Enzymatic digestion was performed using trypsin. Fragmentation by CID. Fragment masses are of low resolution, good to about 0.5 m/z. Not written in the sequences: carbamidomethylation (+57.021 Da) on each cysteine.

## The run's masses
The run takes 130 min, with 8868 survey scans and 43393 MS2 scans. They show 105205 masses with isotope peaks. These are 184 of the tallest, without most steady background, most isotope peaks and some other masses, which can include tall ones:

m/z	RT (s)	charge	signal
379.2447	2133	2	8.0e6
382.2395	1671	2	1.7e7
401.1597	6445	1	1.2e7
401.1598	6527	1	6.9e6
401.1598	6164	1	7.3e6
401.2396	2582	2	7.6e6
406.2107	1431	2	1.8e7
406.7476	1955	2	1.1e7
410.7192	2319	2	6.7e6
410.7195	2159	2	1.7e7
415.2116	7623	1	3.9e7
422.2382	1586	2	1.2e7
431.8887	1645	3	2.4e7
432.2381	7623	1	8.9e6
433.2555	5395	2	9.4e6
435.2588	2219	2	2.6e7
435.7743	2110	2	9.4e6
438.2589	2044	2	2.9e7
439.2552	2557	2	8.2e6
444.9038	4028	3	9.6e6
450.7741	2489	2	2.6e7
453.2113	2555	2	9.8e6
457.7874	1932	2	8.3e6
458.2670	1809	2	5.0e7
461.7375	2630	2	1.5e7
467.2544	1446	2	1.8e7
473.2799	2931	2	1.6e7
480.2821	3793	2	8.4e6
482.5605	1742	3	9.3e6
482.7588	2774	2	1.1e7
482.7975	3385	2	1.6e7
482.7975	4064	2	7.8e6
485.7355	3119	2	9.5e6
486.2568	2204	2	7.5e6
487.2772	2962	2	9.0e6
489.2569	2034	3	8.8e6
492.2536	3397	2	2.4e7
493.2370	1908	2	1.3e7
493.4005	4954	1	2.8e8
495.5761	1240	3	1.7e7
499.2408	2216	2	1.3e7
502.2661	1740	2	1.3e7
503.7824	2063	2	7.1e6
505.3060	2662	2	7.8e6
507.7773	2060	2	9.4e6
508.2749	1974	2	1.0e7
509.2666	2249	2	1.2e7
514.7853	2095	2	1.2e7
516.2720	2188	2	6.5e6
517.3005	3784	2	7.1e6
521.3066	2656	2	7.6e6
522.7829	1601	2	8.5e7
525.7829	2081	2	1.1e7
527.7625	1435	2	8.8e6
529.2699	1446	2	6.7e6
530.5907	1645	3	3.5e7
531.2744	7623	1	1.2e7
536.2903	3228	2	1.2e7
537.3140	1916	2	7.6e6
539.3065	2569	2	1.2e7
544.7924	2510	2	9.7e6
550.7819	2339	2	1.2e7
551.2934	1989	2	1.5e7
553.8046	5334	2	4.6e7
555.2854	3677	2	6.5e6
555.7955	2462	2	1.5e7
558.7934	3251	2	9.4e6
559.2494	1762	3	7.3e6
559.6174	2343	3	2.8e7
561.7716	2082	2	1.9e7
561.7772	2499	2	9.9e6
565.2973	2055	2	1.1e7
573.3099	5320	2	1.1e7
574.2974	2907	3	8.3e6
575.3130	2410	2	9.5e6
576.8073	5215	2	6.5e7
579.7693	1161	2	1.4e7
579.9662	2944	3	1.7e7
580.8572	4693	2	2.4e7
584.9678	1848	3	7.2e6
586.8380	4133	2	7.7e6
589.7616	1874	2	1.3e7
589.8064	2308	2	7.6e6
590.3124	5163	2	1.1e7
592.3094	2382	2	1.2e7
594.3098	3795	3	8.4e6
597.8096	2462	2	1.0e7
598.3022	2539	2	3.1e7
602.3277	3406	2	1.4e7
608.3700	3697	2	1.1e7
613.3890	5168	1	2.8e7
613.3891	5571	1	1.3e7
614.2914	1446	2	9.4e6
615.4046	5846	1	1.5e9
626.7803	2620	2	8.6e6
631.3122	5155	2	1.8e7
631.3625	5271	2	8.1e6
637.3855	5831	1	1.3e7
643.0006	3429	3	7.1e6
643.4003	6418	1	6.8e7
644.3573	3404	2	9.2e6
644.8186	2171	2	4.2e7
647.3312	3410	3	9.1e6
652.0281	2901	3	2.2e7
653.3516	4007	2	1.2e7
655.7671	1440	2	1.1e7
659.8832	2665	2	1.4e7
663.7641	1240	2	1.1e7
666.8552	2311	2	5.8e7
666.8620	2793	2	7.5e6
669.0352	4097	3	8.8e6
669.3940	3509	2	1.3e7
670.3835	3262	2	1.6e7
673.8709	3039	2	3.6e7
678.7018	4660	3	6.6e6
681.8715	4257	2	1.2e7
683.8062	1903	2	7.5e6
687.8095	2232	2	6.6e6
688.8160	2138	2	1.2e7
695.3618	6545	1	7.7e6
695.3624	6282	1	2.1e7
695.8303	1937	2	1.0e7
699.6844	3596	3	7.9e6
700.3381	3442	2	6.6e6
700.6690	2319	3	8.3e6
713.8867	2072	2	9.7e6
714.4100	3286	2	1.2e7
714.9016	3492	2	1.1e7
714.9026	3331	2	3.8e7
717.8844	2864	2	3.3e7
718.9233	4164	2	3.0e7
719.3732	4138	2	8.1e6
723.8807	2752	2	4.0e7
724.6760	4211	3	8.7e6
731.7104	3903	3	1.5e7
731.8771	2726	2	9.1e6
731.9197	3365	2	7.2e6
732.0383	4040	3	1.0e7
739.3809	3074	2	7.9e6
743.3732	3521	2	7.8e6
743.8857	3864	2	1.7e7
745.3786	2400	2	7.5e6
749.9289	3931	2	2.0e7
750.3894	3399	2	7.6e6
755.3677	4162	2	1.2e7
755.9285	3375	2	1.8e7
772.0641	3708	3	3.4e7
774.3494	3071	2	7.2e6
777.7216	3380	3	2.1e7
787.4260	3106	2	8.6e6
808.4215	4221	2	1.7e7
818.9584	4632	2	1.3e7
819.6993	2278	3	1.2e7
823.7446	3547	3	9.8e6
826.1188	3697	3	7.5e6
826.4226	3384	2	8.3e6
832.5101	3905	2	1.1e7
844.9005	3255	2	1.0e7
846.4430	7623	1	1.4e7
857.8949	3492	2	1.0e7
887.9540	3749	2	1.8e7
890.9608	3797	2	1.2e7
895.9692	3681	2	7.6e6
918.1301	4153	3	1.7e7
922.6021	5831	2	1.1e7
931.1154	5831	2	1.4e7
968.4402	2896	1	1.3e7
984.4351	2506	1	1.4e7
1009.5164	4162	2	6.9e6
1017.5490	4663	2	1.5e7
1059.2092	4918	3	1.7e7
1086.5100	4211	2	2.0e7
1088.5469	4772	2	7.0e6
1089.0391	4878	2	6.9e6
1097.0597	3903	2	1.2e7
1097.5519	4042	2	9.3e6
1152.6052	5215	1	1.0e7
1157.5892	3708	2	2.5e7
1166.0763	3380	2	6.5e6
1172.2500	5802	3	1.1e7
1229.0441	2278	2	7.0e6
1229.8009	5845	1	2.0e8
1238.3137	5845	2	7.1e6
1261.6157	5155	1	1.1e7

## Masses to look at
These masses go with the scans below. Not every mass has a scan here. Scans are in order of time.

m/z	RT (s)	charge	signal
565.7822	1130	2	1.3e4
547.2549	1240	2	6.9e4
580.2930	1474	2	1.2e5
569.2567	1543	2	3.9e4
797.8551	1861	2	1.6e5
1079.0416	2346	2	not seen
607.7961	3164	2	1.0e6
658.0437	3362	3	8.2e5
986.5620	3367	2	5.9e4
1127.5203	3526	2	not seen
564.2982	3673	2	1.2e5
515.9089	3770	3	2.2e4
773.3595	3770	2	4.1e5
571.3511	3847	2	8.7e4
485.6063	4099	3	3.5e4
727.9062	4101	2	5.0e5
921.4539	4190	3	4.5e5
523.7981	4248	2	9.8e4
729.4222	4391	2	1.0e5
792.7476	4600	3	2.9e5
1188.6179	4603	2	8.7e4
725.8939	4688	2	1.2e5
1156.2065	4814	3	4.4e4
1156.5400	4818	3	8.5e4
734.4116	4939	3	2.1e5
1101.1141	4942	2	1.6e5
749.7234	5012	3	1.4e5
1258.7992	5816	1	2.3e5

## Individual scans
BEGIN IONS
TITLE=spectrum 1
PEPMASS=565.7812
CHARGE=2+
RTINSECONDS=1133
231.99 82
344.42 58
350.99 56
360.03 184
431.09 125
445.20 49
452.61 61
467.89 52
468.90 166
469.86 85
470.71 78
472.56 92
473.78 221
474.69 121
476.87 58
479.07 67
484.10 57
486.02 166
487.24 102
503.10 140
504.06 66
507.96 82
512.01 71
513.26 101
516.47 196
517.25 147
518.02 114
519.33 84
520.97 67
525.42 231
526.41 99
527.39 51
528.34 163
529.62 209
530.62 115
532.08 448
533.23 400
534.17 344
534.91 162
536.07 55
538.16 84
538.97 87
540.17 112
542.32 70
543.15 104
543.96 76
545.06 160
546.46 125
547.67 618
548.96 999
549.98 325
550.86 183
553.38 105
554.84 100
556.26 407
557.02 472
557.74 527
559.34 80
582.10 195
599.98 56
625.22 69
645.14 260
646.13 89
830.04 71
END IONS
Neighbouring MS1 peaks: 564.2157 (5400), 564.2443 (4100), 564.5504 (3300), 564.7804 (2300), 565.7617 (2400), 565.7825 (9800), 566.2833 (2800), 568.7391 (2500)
Top candidate: GENNAITAQGR
Confidence in the match: 99%
Annotated peaks:
m/z 231.99: y2
m/z 360.03: y3
m/z 431.09: y4
m/z 532.08: y5
m/z 645.14: y6
m/z 472.56: y9²⁺
m/z 486.02: b5
m/z 582.10: b6-NH3
m/z 557.02: p-H2O²⁺
m/z 646.13: y6+i

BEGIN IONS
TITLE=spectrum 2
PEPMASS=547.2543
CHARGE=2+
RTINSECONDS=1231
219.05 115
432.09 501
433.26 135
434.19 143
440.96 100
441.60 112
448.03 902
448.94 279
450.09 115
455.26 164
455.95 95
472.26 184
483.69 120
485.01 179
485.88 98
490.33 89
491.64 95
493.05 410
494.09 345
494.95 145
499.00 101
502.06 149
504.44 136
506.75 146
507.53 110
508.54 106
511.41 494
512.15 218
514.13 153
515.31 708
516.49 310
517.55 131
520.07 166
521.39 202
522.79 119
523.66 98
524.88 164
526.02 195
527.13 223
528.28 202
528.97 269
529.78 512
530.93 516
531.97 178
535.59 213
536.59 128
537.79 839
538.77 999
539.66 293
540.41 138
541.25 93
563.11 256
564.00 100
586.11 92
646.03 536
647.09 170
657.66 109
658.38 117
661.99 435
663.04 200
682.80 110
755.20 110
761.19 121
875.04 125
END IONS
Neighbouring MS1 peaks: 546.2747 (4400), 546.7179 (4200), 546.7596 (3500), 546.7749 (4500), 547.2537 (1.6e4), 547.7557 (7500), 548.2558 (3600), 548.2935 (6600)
Top candidate: M[+15.9949]ANVVDPGM[+15.9949]K
Confidence in the match: 99%
Annotated peaks:
m/z 448.03: y4
m/z 563.11: y5
m/z 661.99: y6
m/z 761.19: y7
m/z 875.04: y8
m/z 219.05: b2
m/z 432.09: b4
m/z 530.93: b5
m/z 646.03: b6
m/z 514.13: b5-NH3
m/z 537.79: p-H2O²⁺
m/z 433.26: b4+i
m/z 448.94: y4+i
m/z 531.97: b5+i
m/z 564.00: y5+i
m/z 647.09: b6+i
m/z 663.04: y6+i

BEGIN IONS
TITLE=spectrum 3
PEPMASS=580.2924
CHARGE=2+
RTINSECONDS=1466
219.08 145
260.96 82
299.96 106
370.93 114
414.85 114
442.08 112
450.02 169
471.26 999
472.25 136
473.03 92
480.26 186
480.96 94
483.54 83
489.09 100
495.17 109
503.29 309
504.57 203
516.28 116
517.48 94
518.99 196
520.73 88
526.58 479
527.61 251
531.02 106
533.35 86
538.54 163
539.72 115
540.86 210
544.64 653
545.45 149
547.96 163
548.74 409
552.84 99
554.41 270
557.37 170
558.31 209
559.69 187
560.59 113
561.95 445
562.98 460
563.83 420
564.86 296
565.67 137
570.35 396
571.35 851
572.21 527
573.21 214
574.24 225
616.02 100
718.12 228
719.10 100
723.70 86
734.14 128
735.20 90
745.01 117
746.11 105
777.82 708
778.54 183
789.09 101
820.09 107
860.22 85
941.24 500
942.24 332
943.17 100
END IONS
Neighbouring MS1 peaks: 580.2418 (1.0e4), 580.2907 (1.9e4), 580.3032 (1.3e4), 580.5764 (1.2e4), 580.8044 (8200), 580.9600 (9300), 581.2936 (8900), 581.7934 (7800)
Top candidate: M[+15.9949]APVELNQGGK
Confidence in the match: 95%
Annotated peaks:
m/z 503.29: y5
m/z 941.24: y9
m/z 471.26: y9²⁺
m/z 219.08: b2
m/z 571.35: p-H2O²⁺
m/z 942.24: y9+i

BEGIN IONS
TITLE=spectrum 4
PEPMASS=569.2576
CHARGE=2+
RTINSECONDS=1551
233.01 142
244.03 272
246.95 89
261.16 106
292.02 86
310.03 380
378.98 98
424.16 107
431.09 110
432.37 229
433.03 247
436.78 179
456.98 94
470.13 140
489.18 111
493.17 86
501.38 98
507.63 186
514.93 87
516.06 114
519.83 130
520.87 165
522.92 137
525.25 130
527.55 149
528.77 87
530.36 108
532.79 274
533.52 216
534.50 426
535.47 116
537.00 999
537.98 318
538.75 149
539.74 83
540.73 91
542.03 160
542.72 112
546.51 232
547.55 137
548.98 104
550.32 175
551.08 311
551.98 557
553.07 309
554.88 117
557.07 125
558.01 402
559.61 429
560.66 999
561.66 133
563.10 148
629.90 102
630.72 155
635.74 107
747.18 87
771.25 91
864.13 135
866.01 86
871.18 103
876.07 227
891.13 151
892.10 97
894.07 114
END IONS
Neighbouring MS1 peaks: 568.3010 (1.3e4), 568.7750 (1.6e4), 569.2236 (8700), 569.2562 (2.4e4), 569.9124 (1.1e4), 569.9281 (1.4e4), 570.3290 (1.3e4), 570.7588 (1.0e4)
Top candidate: none found

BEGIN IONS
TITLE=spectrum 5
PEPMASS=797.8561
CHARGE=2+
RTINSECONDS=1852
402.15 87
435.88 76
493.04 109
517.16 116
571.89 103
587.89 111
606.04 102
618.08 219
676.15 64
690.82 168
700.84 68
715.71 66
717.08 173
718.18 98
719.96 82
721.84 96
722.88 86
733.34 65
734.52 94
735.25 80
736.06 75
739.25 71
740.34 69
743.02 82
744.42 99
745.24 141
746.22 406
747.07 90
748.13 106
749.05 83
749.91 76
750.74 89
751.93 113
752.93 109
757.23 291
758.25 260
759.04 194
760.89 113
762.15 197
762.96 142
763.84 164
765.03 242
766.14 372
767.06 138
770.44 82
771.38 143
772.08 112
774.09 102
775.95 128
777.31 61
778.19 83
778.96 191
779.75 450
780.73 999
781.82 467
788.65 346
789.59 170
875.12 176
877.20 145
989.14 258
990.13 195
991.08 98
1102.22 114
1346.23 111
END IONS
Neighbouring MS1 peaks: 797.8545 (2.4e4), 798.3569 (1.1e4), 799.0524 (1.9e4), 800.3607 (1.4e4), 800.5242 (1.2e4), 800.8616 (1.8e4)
Top candidate: TM[+15.9949]DEINEQTDNLR
Confidence in the match: 99%
Annotated peaks:
m/z 402.15: y3
m/z 517.16: y4
m/z 618.08: y5
m/z 746.22: y6
m/z 875.12: y7
m/z 989.14: y8
m/z 1102.22: y9
m/z 1346.23: y11
m/z 493.04: b4
m/z 606.04: b5
m/z 719.96: b6
m/z 587.89: b5-H2O
m/z 788.65: p-H2O²⁺
m/z 747.07: y6+i
m/z 990.13: y8+i

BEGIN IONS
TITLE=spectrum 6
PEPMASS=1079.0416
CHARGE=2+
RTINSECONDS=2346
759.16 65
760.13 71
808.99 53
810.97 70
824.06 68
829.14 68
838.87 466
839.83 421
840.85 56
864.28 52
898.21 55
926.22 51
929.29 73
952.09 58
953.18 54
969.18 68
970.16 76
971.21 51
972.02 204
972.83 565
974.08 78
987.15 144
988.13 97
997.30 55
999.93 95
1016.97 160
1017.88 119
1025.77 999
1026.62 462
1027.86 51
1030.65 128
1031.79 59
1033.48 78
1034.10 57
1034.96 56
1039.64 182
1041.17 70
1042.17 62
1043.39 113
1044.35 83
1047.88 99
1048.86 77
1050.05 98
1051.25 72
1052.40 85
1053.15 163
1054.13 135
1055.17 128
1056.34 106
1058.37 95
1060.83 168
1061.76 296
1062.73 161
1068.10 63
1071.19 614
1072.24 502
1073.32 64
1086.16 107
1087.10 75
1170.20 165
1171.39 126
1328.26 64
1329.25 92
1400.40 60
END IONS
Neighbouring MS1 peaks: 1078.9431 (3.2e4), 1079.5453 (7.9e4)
Top candidate: AVEAGDQSASAVPSQGQSINIK
Confidence in the match: 90%
Annotated peaks:
m/z 759.16: y7
m/z 1071.19: y10
m/z 1170.20: y11
m/z 1043.39: y21²⁺
m/z 829.14: b9
m/z 987.15: b11
m/z 1086.16: b12
m/z 810.97: b9-H2O
m/z 898.21: b10-H2O
m/z 969.18: b11-H2O
m/z 970.16: b11-NH3
m/z 1068.10: b12-H2O
m/z 971.21: b11-NH3+i
m/z 988.13: b11+i
m/z 1072.24: y10+i
m/z 1087.10: b12+i
m/z 1171.39: y11+i

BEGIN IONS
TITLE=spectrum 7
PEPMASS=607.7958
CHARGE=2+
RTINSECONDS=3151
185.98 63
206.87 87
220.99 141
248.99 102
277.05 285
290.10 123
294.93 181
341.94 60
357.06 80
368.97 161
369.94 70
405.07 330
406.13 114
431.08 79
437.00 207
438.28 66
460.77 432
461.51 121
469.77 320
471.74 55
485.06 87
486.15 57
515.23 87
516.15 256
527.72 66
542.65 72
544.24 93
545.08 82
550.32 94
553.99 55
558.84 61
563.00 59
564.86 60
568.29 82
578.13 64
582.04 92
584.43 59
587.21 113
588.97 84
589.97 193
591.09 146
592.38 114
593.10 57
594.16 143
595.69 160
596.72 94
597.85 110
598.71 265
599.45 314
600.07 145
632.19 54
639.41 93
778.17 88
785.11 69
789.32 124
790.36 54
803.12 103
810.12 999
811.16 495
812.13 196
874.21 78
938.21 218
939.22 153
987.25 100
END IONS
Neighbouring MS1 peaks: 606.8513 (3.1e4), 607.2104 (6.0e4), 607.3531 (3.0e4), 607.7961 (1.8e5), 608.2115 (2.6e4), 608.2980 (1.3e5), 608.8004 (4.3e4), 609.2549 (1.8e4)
Top candidate: FEQPYLFDR
Confidence in the match: 99%
Annotated peaks:
m/z 290.10: y2
m/z 437.00: y3
m/z 550.32: y4
m/z 357.06: y5²⁺
m/z 810.12: y6
m/z 938.21: y7
m/z 469.77: y7²⁺
m/z 277.05: b2
m/z 405.07: b3
m/z 778.17: b6
m/z 460.77: y7-H2O²⁺
m/z 485.06: b4-NH3
m/z 248.99: a2
m/z 598.71: p-H2O²⁺
m/z 406.13: b3+i
m/z 811.16: y6+i
m/z 939.22: y7+i

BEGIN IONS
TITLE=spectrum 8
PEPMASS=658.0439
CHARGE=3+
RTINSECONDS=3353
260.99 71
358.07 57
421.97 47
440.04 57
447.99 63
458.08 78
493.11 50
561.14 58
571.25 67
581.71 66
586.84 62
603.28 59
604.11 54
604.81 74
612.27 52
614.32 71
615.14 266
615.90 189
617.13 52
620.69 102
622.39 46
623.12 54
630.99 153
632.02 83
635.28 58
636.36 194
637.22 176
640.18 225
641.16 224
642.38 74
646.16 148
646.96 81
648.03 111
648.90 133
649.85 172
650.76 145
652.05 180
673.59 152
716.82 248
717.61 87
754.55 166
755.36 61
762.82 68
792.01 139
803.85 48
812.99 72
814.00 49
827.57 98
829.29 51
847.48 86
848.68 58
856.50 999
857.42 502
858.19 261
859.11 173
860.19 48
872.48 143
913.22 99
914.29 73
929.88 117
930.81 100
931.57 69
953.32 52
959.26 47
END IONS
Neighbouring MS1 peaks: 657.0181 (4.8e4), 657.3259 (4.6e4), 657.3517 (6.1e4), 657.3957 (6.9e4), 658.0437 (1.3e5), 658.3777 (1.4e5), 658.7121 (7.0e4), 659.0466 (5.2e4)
Top candidate: IM[+15.9949]STAAQLVKPVTLELGGK
Confidence in the match: 99%
Annotated peaks:
m/z 812.99: y16²⁺
m/z 929.88: y18²⁺
m/z 620.69: y18³⁺
m/z 847.48: b16-H2O²⁺ or y17-H2O²⁺
m/z 856.50: y17²⁺ or b16²⁺
m/z 652.05: p-H2O³⁺

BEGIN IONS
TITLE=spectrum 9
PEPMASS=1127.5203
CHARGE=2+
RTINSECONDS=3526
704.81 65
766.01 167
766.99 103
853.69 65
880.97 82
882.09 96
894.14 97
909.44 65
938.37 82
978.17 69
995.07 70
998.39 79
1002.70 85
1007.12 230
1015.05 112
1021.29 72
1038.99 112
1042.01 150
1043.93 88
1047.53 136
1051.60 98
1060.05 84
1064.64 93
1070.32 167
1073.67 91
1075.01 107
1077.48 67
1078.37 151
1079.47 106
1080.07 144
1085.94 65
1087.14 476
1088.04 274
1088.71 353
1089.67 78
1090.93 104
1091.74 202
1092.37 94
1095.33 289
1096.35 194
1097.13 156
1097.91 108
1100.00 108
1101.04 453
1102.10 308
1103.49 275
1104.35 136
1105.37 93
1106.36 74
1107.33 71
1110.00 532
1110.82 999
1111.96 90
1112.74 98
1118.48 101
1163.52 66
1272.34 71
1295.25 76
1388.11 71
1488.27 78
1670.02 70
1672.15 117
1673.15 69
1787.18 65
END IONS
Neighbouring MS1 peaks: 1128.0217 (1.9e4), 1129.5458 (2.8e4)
Top candidate: unassigned

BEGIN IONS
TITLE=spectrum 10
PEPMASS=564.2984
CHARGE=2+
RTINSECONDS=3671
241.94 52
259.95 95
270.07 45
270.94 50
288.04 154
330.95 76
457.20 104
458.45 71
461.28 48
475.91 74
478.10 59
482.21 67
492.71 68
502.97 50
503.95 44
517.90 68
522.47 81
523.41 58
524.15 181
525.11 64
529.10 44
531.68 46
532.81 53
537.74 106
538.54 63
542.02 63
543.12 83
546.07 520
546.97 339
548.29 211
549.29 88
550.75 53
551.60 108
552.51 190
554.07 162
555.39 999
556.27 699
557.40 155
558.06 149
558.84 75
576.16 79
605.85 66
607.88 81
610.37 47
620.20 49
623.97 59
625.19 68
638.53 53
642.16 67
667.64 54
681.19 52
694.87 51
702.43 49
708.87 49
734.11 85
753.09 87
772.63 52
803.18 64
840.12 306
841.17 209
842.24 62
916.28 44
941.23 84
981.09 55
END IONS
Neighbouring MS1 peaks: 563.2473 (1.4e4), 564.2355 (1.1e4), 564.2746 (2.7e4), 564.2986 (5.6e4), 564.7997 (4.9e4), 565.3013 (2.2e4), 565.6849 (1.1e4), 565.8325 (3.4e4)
Top candidate: WTSQFFALK
Confidence in the match: 95%
Annotated peaks:
m/z 330.95: y3
m/z 478.10: y4
m/z 625.19: y5
m/z 753.09: y6
m/z 840.12: y7
m/z 941.23: y8
m/z 288.04: b2
m/z 502.97: b4
m/z 241.94: y2-H2O
m/z 259.95: y2 or a2
m/z 555.39: p-H2O²⁺
m/z 841.17: y7+i

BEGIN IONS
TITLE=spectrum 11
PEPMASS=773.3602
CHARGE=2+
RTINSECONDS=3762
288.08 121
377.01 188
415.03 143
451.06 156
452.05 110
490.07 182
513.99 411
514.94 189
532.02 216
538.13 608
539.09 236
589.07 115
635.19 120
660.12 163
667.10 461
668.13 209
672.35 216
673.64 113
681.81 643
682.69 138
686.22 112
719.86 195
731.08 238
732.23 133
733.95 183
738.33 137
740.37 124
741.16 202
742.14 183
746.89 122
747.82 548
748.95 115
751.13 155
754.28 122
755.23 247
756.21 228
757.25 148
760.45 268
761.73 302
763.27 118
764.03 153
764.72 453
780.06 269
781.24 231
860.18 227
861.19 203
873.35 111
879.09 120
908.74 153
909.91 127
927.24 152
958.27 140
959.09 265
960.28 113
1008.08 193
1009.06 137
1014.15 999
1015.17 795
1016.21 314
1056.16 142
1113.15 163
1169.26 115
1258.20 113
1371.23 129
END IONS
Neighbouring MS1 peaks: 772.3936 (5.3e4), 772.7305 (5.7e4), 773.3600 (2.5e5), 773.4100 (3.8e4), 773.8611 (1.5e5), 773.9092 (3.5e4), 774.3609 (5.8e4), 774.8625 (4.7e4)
Top candidate: SDETVSM[+15.9949]IESYLR
Confidence in the match: 99%
Annotated peaks:
m/z 288.08: y2
m/z 451.06: y3
m/z 538.13: y4
m/z 667.10: y5
m/z 927.24: y7
m/z 1014.15: y8
m/z 672.35: y11²⁺
m/z 532.02: b5
m/z 879.09: b8
m/z 1008.08: b9
m/z 1258.20: b11
m/z 415.03: b4-H2O
m/z 513.99: b5-H2O
m/z 764.03: p-H2O²⁺
m/z 514.94: b5-H2O+i
m/z 539.09: y4+i
m/z 668.13: y5+i
m/z 1009.06: b9+i
m/z 1015.17: y8+i

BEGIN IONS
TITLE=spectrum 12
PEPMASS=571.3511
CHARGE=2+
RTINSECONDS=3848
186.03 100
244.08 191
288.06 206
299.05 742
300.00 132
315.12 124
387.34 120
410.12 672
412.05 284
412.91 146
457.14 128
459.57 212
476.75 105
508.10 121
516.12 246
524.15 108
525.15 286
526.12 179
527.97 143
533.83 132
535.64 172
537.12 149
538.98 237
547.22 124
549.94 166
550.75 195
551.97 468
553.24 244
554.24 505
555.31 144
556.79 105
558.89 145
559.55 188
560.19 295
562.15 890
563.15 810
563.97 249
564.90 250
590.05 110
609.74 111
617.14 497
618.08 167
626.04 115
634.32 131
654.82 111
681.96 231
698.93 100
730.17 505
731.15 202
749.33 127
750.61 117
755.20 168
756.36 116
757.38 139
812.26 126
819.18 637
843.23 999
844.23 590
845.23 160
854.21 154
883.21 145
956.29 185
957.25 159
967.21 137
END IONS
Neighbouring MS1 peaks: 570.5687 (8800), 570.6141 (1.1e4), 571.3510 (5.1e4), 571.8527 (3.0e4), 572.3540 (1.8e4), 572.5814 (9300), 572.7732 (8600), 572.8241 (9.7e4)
Top candidate: ALINLIESLR
Confidence in the match: 75%
Annotated peaks:
m/z 288.06: y2
m/z 617.14: y5
m/z 730.17: y6
m/z 535.64: y9²⁺
m/z 412.05: b4
m/z 525.15: b5
m/z 508.10: b5-NH3
m/z 749.33: b7-H2O
m/z 562.15: p-H2O²⁺
m/z 618.08: y5+i
m/z 731.15: y6+i

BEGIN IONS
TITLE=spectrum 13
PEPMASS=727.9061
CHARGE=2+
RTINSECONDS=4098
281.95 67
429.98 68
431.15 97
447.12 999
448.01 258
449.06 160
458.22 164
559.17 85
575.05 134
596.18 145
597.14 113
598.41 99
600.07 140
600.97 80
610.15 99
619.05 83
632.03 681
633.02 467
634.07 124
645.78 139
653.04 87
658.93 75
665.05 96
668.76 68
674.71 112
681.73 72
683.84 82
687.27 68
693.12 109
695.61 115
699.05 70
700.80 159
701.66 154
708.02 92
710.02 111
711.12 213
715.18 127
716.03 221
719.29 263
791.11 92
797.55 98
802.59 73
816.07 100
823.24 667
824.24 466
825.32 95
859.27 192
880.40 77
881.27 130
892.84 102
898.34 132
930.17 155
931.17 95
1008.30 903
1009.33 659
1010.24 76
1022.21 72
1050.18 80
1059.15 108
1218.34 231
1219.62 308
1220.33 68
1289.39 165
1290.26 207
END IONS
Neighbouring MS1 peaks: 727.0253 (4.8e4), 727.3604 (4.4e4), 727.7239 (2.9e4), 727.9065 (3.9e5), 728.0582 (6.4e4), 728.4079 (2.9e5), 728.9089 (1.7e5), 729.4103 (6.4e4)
Top candidate: VAILGAAGGIGQPLAM[+15.9949]
Confidence in the match: 99%
Annotated peaks:
m/z 447.12: y4
m/z 575.05: y5
m/z 632.03: y6
m/z 859.27: y9
m/z 930.17: y10
m/z 596.18: b7
m/z 653.04: b8
m/z 710.02: b9
m/z 823.24: b10
m/z 880.40: b11
m/z 1008.30: b12
m/z 1218.34: b14
m/z 1289.39: b15
m/z 429.98: y4-NH3
m/z 448.01: y4+i
m/z 931.17: y10+i
m/z 1009.33: b12+i

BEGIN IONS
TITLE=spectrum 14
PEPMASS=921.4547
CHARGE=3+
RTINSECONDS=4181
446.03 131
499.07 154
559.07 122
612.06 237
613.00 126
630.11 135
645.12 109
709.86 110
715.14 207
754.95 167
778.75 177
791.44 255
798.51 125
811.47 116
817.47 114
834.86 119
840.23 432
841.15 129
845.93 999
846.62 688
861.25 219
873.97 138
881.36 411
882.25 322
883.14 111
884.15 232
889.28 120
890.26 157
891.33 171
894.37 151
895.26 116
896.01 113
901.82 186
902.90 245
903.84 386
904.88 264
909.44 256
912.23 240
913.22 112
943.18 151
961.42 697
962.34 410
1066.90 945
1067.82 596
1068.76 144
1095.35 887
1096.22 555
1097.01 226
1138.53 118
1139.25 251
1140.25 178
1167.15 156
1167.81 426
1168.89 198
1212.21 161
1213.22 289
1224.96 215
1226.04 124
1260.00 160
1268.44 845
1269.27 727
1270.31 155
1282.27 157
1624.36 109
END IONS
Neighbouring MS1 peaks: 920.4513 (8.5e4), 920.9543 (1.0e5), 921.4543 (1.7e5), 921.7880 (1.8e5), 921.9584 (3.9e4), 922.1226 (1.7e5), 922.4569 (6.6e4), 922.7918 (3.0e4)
Top candidate: LISDGSGPNPGWYVNYVEVTTTGAHK
Confidence in the match: 99%
Annotated peaks:
m/z 715.14: y7
m/z 709.86: y13²⁺
m/z 791.44: y14²⁺
m/z 961.42: y17²⁺
m/z 1066.90: y19²⁺
m/z 1095.35: y20²⁺
m/z 1139.25: y21²⁺
m/z 1167.81: y22²⁺
m/z 1224.96: y23²⁺
m/z 1268.44: y24²⁺
m/z 630.11: b7
m/z 861.25: b16²⁺
m/z 884.15: y25³⁺ or y15²⁺

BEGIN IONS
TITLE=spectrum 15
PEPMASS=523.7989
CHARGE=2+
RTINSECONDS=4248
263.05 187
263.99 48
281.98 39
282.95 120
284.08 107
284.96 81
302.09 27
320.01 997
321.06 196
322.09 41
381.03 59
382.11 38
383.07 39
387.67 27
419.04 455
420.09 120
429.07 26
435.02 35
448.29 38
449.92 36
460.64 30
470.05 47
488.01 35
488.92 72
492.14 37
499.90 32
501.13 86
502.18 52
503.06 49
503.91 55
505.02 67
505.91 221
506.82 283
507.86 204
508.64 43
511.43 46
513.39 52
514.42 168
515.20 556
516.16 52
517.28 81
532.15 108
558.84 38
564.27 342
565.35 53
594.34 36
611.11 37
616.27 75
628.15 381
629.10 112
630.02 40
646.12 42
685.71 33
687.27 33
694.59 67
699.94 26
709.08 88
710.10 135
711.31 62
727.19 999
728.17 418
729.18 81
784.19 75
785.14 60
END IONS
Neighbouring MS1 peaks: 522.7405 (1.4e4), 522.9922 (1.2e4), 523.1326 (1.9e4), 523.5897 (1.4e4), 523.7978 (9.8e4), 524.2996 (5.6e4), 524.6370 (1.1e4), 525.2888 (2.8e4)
Top candidate: VLSTNLVGPF
Confidence in the match: 95%
Annotated peaks:
m/z 263.05: y2
m/z 320.01: y3
m/z 419.04: y4
m/z 532.15: y5
m/z 646.12: y6
m/z 628.15: b6
m/z 727.19: b7
m/z 784.19: b8
m/z 281.98: b3-H2O
m/z 383.07: b4-H2O
m/z 611.11: b6-NH3
m/z 710.10: b7-NH3
m/z 420.09: y4+i
m/z 629.10: b6+i
m/z 728.17: b7+i

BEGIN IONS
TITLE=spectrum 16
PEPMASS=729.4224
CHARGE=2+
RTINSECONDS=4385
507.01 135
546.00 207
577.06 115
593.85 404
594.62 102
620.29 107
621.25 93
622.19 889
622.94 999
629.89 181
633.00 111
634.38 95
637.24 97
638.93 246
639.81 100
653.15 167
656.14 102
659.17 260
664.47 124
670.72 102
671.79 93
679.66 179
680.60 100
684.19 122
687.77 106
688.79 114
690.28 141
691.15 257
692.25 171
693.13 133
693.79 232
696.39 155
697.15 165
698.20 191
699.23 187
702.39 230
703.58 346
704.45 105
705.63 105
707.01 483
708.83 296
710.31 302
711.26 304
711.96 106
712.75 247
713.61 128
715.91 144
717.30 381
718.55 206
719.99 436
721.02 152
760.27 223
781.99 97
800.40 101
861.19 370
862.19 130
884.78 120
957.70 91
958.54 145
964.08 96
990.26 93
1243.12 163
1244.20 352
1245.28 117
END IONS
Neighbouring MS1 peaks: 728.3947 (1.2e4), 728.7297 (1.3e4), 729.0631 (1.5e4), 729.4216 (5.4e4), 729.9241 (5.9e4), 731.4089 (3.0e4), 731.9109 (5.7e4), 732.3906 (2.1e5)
Top candidate: TIGPVEGLALNFVK
Confidence in the match: 98%
Annotated peaks:
m/z 507.01: y4
m/z 620.29: y5
m/z 691.15: y6
m/z 861.19: y8
m/z 990.26: y9
m/z 593.85: y11²⁺
m/z 622.19: y12²⁺
m/z 719.99: p-H2O²⁺
m/z 862.19: y8+i

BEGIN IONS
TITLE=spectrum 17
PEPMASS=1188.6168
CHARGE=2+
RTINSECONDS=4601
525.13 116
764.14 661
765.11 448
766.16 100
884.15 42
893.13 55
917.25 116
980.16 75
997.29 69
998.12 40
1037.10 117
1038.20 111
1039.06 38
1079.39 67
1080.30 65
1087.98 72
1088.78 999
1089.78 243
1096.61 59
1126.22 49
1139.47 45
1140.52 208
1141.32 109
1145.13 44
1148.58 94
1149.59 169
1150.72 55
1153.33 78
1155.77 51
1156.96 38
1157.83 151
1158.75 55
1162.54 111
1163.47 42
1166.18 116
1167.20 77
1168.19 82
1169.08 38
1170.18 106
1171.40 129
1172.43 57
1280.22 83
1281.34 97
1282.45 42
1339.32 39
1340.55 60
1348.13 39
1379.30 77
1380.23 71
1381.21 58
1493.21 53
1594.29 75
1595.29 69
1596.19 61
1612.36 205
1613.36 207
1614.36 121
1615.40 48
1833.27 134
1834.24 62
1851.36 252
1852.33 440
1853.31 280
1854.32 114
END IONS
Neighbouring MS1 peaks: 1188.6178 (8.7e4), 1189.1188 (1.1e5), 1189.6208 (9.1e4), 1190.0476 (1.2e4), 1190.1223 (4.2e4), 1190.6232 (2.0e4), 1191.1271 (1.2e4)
Top candidate: LSPQVPVYIVNEGSEPPFFTR
Confidence in the match: 99%
Annotated peaks:
m/z 764.14: y6
m/z 893.13: y7
m/z 1037.10: y9
m/z 1166.18: y10
m/z 1280.22: y11
m/z 1379.30: y12
m/z 1088.78: y19²⁺
m/z 525.13: b5
m/z 884.15: b8
m/z 997.29: b9
m/z 1096.61: b10
m/z 1339.32: b12
m/z 1612.36: b15
m/z 917.25: y16-H2O²⁺
m/z 998.12: b9+i
m/z 1167.20: y10+i
m/z 1380.23: y12+i
m/z 1613.36: b15+i

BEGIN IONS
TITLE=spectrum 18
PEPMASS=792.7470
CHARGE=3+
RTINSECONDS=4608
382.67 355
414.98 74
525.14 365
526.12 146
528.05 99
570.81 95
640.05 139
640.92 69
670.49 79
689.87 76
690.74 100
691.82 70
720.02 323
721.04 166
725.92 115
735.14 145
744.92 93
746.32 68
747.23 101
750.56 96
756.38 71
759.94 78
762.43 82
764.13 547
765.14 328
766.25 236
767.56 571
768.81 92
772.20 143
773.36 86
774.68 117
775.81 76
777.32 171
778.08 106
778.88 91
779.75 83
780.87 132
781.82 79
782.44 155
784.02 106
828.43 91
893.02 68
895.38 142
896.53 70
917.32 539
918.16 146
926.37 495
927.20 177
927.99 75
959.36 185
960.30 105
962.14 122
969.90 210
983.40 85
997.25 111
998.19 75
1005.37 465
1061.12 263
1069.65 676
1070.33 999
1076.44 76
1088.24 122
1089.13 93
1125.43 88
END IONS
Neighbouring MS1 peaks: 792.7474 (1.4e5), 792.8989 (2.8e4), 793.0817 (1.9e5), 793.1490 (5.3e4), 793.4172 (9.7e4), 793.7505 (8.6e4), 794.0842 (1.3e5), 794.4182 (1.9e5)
Same neutral mass as scan 17, in a different charge state and at about the same time. Shared peaks include that scan's b5, b9 and y6.
Top candidate: LSPQVPVYIVNEGSEPPFFTR
Confidence in the match: 90%
Annotated peaks:
m/z 764.13: y6
m/z 382.67: y6²⁺
m/z 828.43: y14²⁺
m/z 926.37: y16²⁺
m/z 1088.24: y19²⁺
m/z 525.14: b5
m/z 997.25: b9
m/z 670.49: b12²⁺
m/z 746.32: y6-H2O
m/z 747.23: y6-NH3 or y13²⁺
m/z 526.12: b5+i
m/z 765.14: y6+i
m/z 998.19: b9+i

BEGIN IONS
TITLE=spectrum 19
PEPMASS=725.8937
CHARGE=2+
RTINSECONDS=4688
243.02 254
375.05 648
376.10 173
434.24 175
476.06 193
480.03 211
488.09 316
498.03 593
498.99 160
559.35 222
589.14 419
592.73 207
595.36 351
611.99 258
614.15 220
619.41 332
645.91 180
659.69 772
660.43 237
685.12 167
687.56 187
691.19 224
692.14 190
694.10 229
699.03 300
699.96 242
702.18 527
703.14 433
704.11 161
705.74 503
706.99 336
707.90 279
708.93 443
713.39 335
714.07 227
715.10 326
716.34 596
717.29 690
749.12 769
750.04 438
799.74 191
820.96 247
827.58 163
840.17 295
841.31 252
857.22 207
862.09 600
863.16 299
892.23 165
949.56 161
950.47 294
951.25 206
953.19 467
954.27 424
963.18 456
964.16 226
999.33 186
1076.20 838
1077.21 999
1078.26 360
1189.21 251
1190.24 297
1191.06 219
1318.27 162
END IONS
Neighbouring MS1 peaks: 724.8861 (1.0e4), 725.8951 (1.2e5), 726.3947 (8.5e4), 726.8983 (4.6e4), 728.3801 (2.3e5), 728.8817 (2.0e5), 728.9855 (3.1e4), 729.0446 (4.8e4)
Top candidate: IGPTEPSPLAILEN
Confidence in the match: 99%
Annotated peaks:
m/z 375.05: y3
m/z 488.09: y4
m/z 559.35: y5
m/z 953.19: y9
m/z 498.03: b5
m/z 595.36: b6
m/z 892.23: b9
m/z 963.18: b10
m/z 480.03: b5-H2O
m/z 376.10: y3+i
m/z 498.99: b5+i
m/z 964.16: b10+i

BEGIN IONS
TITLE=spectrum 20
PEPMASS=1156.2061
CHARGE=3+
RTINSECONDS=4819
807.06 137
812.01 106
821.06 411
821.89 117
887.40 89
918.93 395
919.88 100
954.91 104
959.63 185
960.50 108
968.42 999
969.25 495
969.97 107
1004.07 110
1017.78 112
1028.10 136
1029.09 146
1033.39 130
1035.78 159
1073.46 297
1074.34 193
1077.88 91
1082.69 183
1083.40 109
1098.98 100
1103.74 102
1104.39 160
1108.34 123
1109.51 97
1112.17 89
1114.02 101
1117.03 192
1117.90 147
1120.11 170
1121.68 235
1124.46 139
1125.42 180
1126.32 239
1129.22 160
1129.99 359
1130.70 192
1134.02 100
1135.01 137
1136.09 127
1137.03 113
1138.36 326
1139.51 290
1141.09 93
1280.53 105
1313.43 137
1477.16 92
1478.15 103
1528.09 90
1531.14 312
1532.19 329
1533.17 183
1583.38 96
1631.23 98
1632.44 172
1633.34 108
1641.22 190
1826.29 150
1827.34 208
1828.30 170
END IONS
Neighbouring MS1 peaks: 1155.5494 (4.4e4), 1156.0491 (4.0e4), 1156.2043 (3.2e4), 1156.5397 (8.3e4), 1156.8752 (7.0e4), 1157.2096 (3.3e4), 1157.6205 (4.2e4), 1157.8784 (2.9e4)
Top candidate: LSGDDVGELHYQYYPVVPAEVVEQEM[+15.9949]AEVGGA
Confidence in the match: 90%
Annotated peaks:
m/z 1532.19: y15
m/z 1631.23: y16
m/z 1827.34: y18
m/z 1478.15: b13
m/z 1641.22: b14
m/z 821.06: b14²⁺
m/z 1533.17: y15+i
m/z 1828.30: y18+i

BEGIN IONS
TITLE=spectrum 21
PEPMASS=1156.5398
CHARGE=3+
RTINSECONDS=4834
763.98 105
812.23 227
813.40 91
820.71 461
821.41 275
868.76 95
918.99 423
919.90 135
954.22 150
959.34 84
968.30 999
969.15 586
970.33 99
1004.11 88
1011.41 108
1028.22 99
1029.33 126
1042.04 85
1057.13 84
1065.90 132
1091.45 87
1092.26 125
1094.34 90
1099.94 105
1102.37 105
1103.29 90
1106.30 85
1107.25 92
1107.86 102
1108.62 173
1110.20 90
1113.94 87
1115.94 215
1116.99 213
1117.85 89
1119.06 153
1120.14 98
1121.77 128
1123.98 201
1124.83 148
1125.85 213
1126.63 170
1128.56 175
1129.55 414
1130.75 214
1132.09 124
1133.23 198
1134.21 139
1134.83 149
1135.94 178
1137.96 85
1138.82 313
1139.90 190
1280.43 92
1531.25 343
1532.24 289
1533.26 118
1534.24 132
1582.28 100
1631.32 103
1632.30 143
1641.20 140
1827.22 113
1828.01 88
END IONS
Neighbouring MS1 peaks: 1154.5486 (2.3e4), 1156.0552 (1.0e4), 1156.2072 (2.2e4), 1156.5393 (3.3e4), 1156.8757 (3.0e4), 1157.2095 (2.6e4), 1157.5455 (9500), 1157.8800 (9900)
Top candidate: LSGDDVGELHYQYYPVVPAEVVEQEM[+15.9949]AEVGGA as its M+1 isotope
Confidence in the match: 75%
Annotated peaks:
m/z 820.71: b14²⁺
m/z 918.99: b16²⁺
m/z 968.30: b17²⁺
m/z 1632.30: b29²⁺

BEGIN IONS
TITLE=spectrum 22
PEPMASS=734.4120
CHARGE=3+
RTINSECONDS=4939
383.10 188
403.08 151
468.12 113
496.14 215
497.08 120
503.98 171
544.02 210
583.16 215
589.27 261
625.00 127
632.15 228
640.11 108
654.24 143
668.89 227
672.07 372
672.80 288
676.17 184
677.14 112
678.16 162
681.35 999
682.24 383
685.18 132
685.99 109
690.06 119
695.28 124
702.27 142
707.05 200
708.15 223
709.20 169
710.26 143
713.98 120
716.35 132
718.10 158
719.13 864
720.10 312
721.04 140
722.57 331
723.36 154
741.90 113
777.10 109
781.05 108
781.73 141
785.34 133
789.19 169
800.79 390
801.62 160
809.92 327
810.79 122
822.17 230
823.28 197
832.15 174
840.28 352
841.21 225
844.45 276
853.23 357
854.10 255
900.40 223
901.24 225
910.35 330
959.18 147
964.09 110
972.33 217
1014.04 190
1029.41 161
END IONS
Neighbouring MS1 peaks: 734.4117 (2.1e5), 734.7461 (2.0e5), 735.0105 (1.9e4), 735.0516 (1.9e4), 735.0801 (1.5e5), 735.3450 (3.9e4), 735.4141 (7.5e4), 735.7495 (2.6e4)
Top candidate: VALVLSGSLPSPFTISQTDLR
Confidence in the match: 99%
Annotated peaks:
m/z 403.08: y3
m/z 632.15: y5
m/z 719.13: y6
m/z 589.27: y10²⁺
m/z 681.35: y12²⁺
m/z 809.92: y15²⁺
m/z 853.23: y16²⁺
m/z 910.35: y17²⁺
m/z 383.10: b4
m/z 496.14: b5
m/z 583.16: b6
m/z 685.18: b14²⁺
m/z 741.90: b15²⁺
m/z 785.34: b16²⁺
m/z 1014.04: b20²⁺
m/z 840.28: b9 or b17-H2O²⁺
m/z 720.10: y6+i

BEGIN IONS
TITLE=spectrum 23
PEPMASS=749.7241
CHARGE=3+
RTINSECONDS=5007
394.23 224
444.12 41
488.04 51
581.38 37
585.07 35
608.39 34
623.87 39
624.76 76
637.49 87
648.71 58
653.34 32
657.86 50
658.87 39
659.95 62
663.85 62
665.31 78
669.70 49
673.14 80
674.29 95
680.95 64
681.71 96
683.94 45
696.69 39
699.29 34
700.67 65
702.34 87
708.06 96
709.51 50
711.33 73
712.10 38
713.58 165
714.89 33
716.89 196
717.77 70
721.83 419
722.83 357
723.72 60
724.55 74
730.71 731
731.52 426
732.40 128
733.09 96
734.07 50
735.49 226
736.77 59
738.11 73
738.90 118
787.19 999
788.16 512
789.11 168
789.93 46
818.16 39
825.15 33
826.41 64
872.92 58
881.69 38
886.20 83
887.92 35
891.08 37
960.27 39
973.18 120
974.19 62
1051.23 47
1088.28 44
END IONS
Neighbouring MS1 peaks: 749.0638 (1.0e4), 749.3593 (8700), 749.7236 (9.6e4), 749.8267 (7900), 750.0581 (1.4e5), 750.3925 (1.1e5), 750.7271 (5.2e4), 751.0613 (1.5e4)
Top candidate: LKENLDIFDWSVPDDLLSK
Confidence in the match: 99%
Annotated peaks:
m/z 787.19: y7
m/z 394.23: y7²⁺
m/z 886.20: y8
m/z 711.33: y12²⁺
m/z 825.15: y14²⁺
m/z 881.69: y15²⁺
m/z 1088.28: b9
m/z 681.71: b11²⁺
m/z 730.71: b12²⁺
m/z 673.14: y6-NH3
m/z 702.34: y12-H2O²⁺
m/z 721.83: b12-H2O²⁺
m/z 637.49: y11²⁺ or b10²⁺
m/z 973.18: y9 or b8
m/z 788.16: y7+i

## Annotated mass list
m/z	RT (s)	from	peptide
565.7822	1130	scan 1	GENNAITAQGR
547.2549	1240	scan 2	M[+15.9949]ANVVDPGM[+15.9949]K
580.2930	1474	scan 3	M[+15.9949]APVELNQGGK
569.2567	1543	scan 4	unknown
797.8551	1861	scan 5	TM[+15.9949]DEINEQTDNLR
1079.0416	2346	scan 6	AVEAGDQSASAVPSQGQSINIK
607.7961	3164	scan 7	FEQPYLFDR
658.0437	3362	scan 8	IM[+15.9949]STAAQLVKPVTLELGGK
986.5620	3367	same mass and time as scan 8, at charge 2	IM[+15.9949]STAAQLVKPVTLELGGK
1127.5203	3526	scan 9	unknown
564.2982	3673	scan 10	WTSQFFALK
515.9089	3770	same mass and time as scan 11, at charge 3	SDETVSM[+15.9949]IESYLR
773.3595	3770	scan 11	SDETVSM[+15.9949]IESYLR
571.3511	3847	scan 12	ALINLIESLR (uncertain)
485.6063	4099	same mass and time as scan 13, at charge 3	VAILGAAGGIGQPLAM[+15.9949]
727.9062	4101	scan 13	VAILGAAGGIGQPLAM[+15.9949]
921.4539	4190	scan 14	LISDGSGPNPGWYVNYVEVTTTGAHK
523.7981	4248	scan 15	VLSTNLVGPF
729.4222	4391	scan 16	TIGPVEGLALNFVK
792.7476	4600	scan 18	LSPQVPVYIVNEGSEPPFFTR
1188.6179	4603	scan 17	LSPQVPVYIVNEGSEPPFFTR
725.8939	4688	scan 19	IGPTEPSPLAILEN
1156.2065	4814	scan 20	LSGDDVGELHYQYYPVVPAEVVEQEM[+15.9949]AEVGGA
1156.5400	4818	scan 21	LSGDDVGELHYQYYPVVPAEVVEQEM[+15.9949]AEVGGA as its M+1 isotope (uncertain)
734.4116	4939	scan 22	VALVLSGSLPSPFTISQTDLR
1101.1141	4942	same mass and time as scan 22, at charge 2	VALVLSGSLPSPFTISQTDLR
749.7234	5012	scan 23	LKENLDIFDWSVPDDLLSK
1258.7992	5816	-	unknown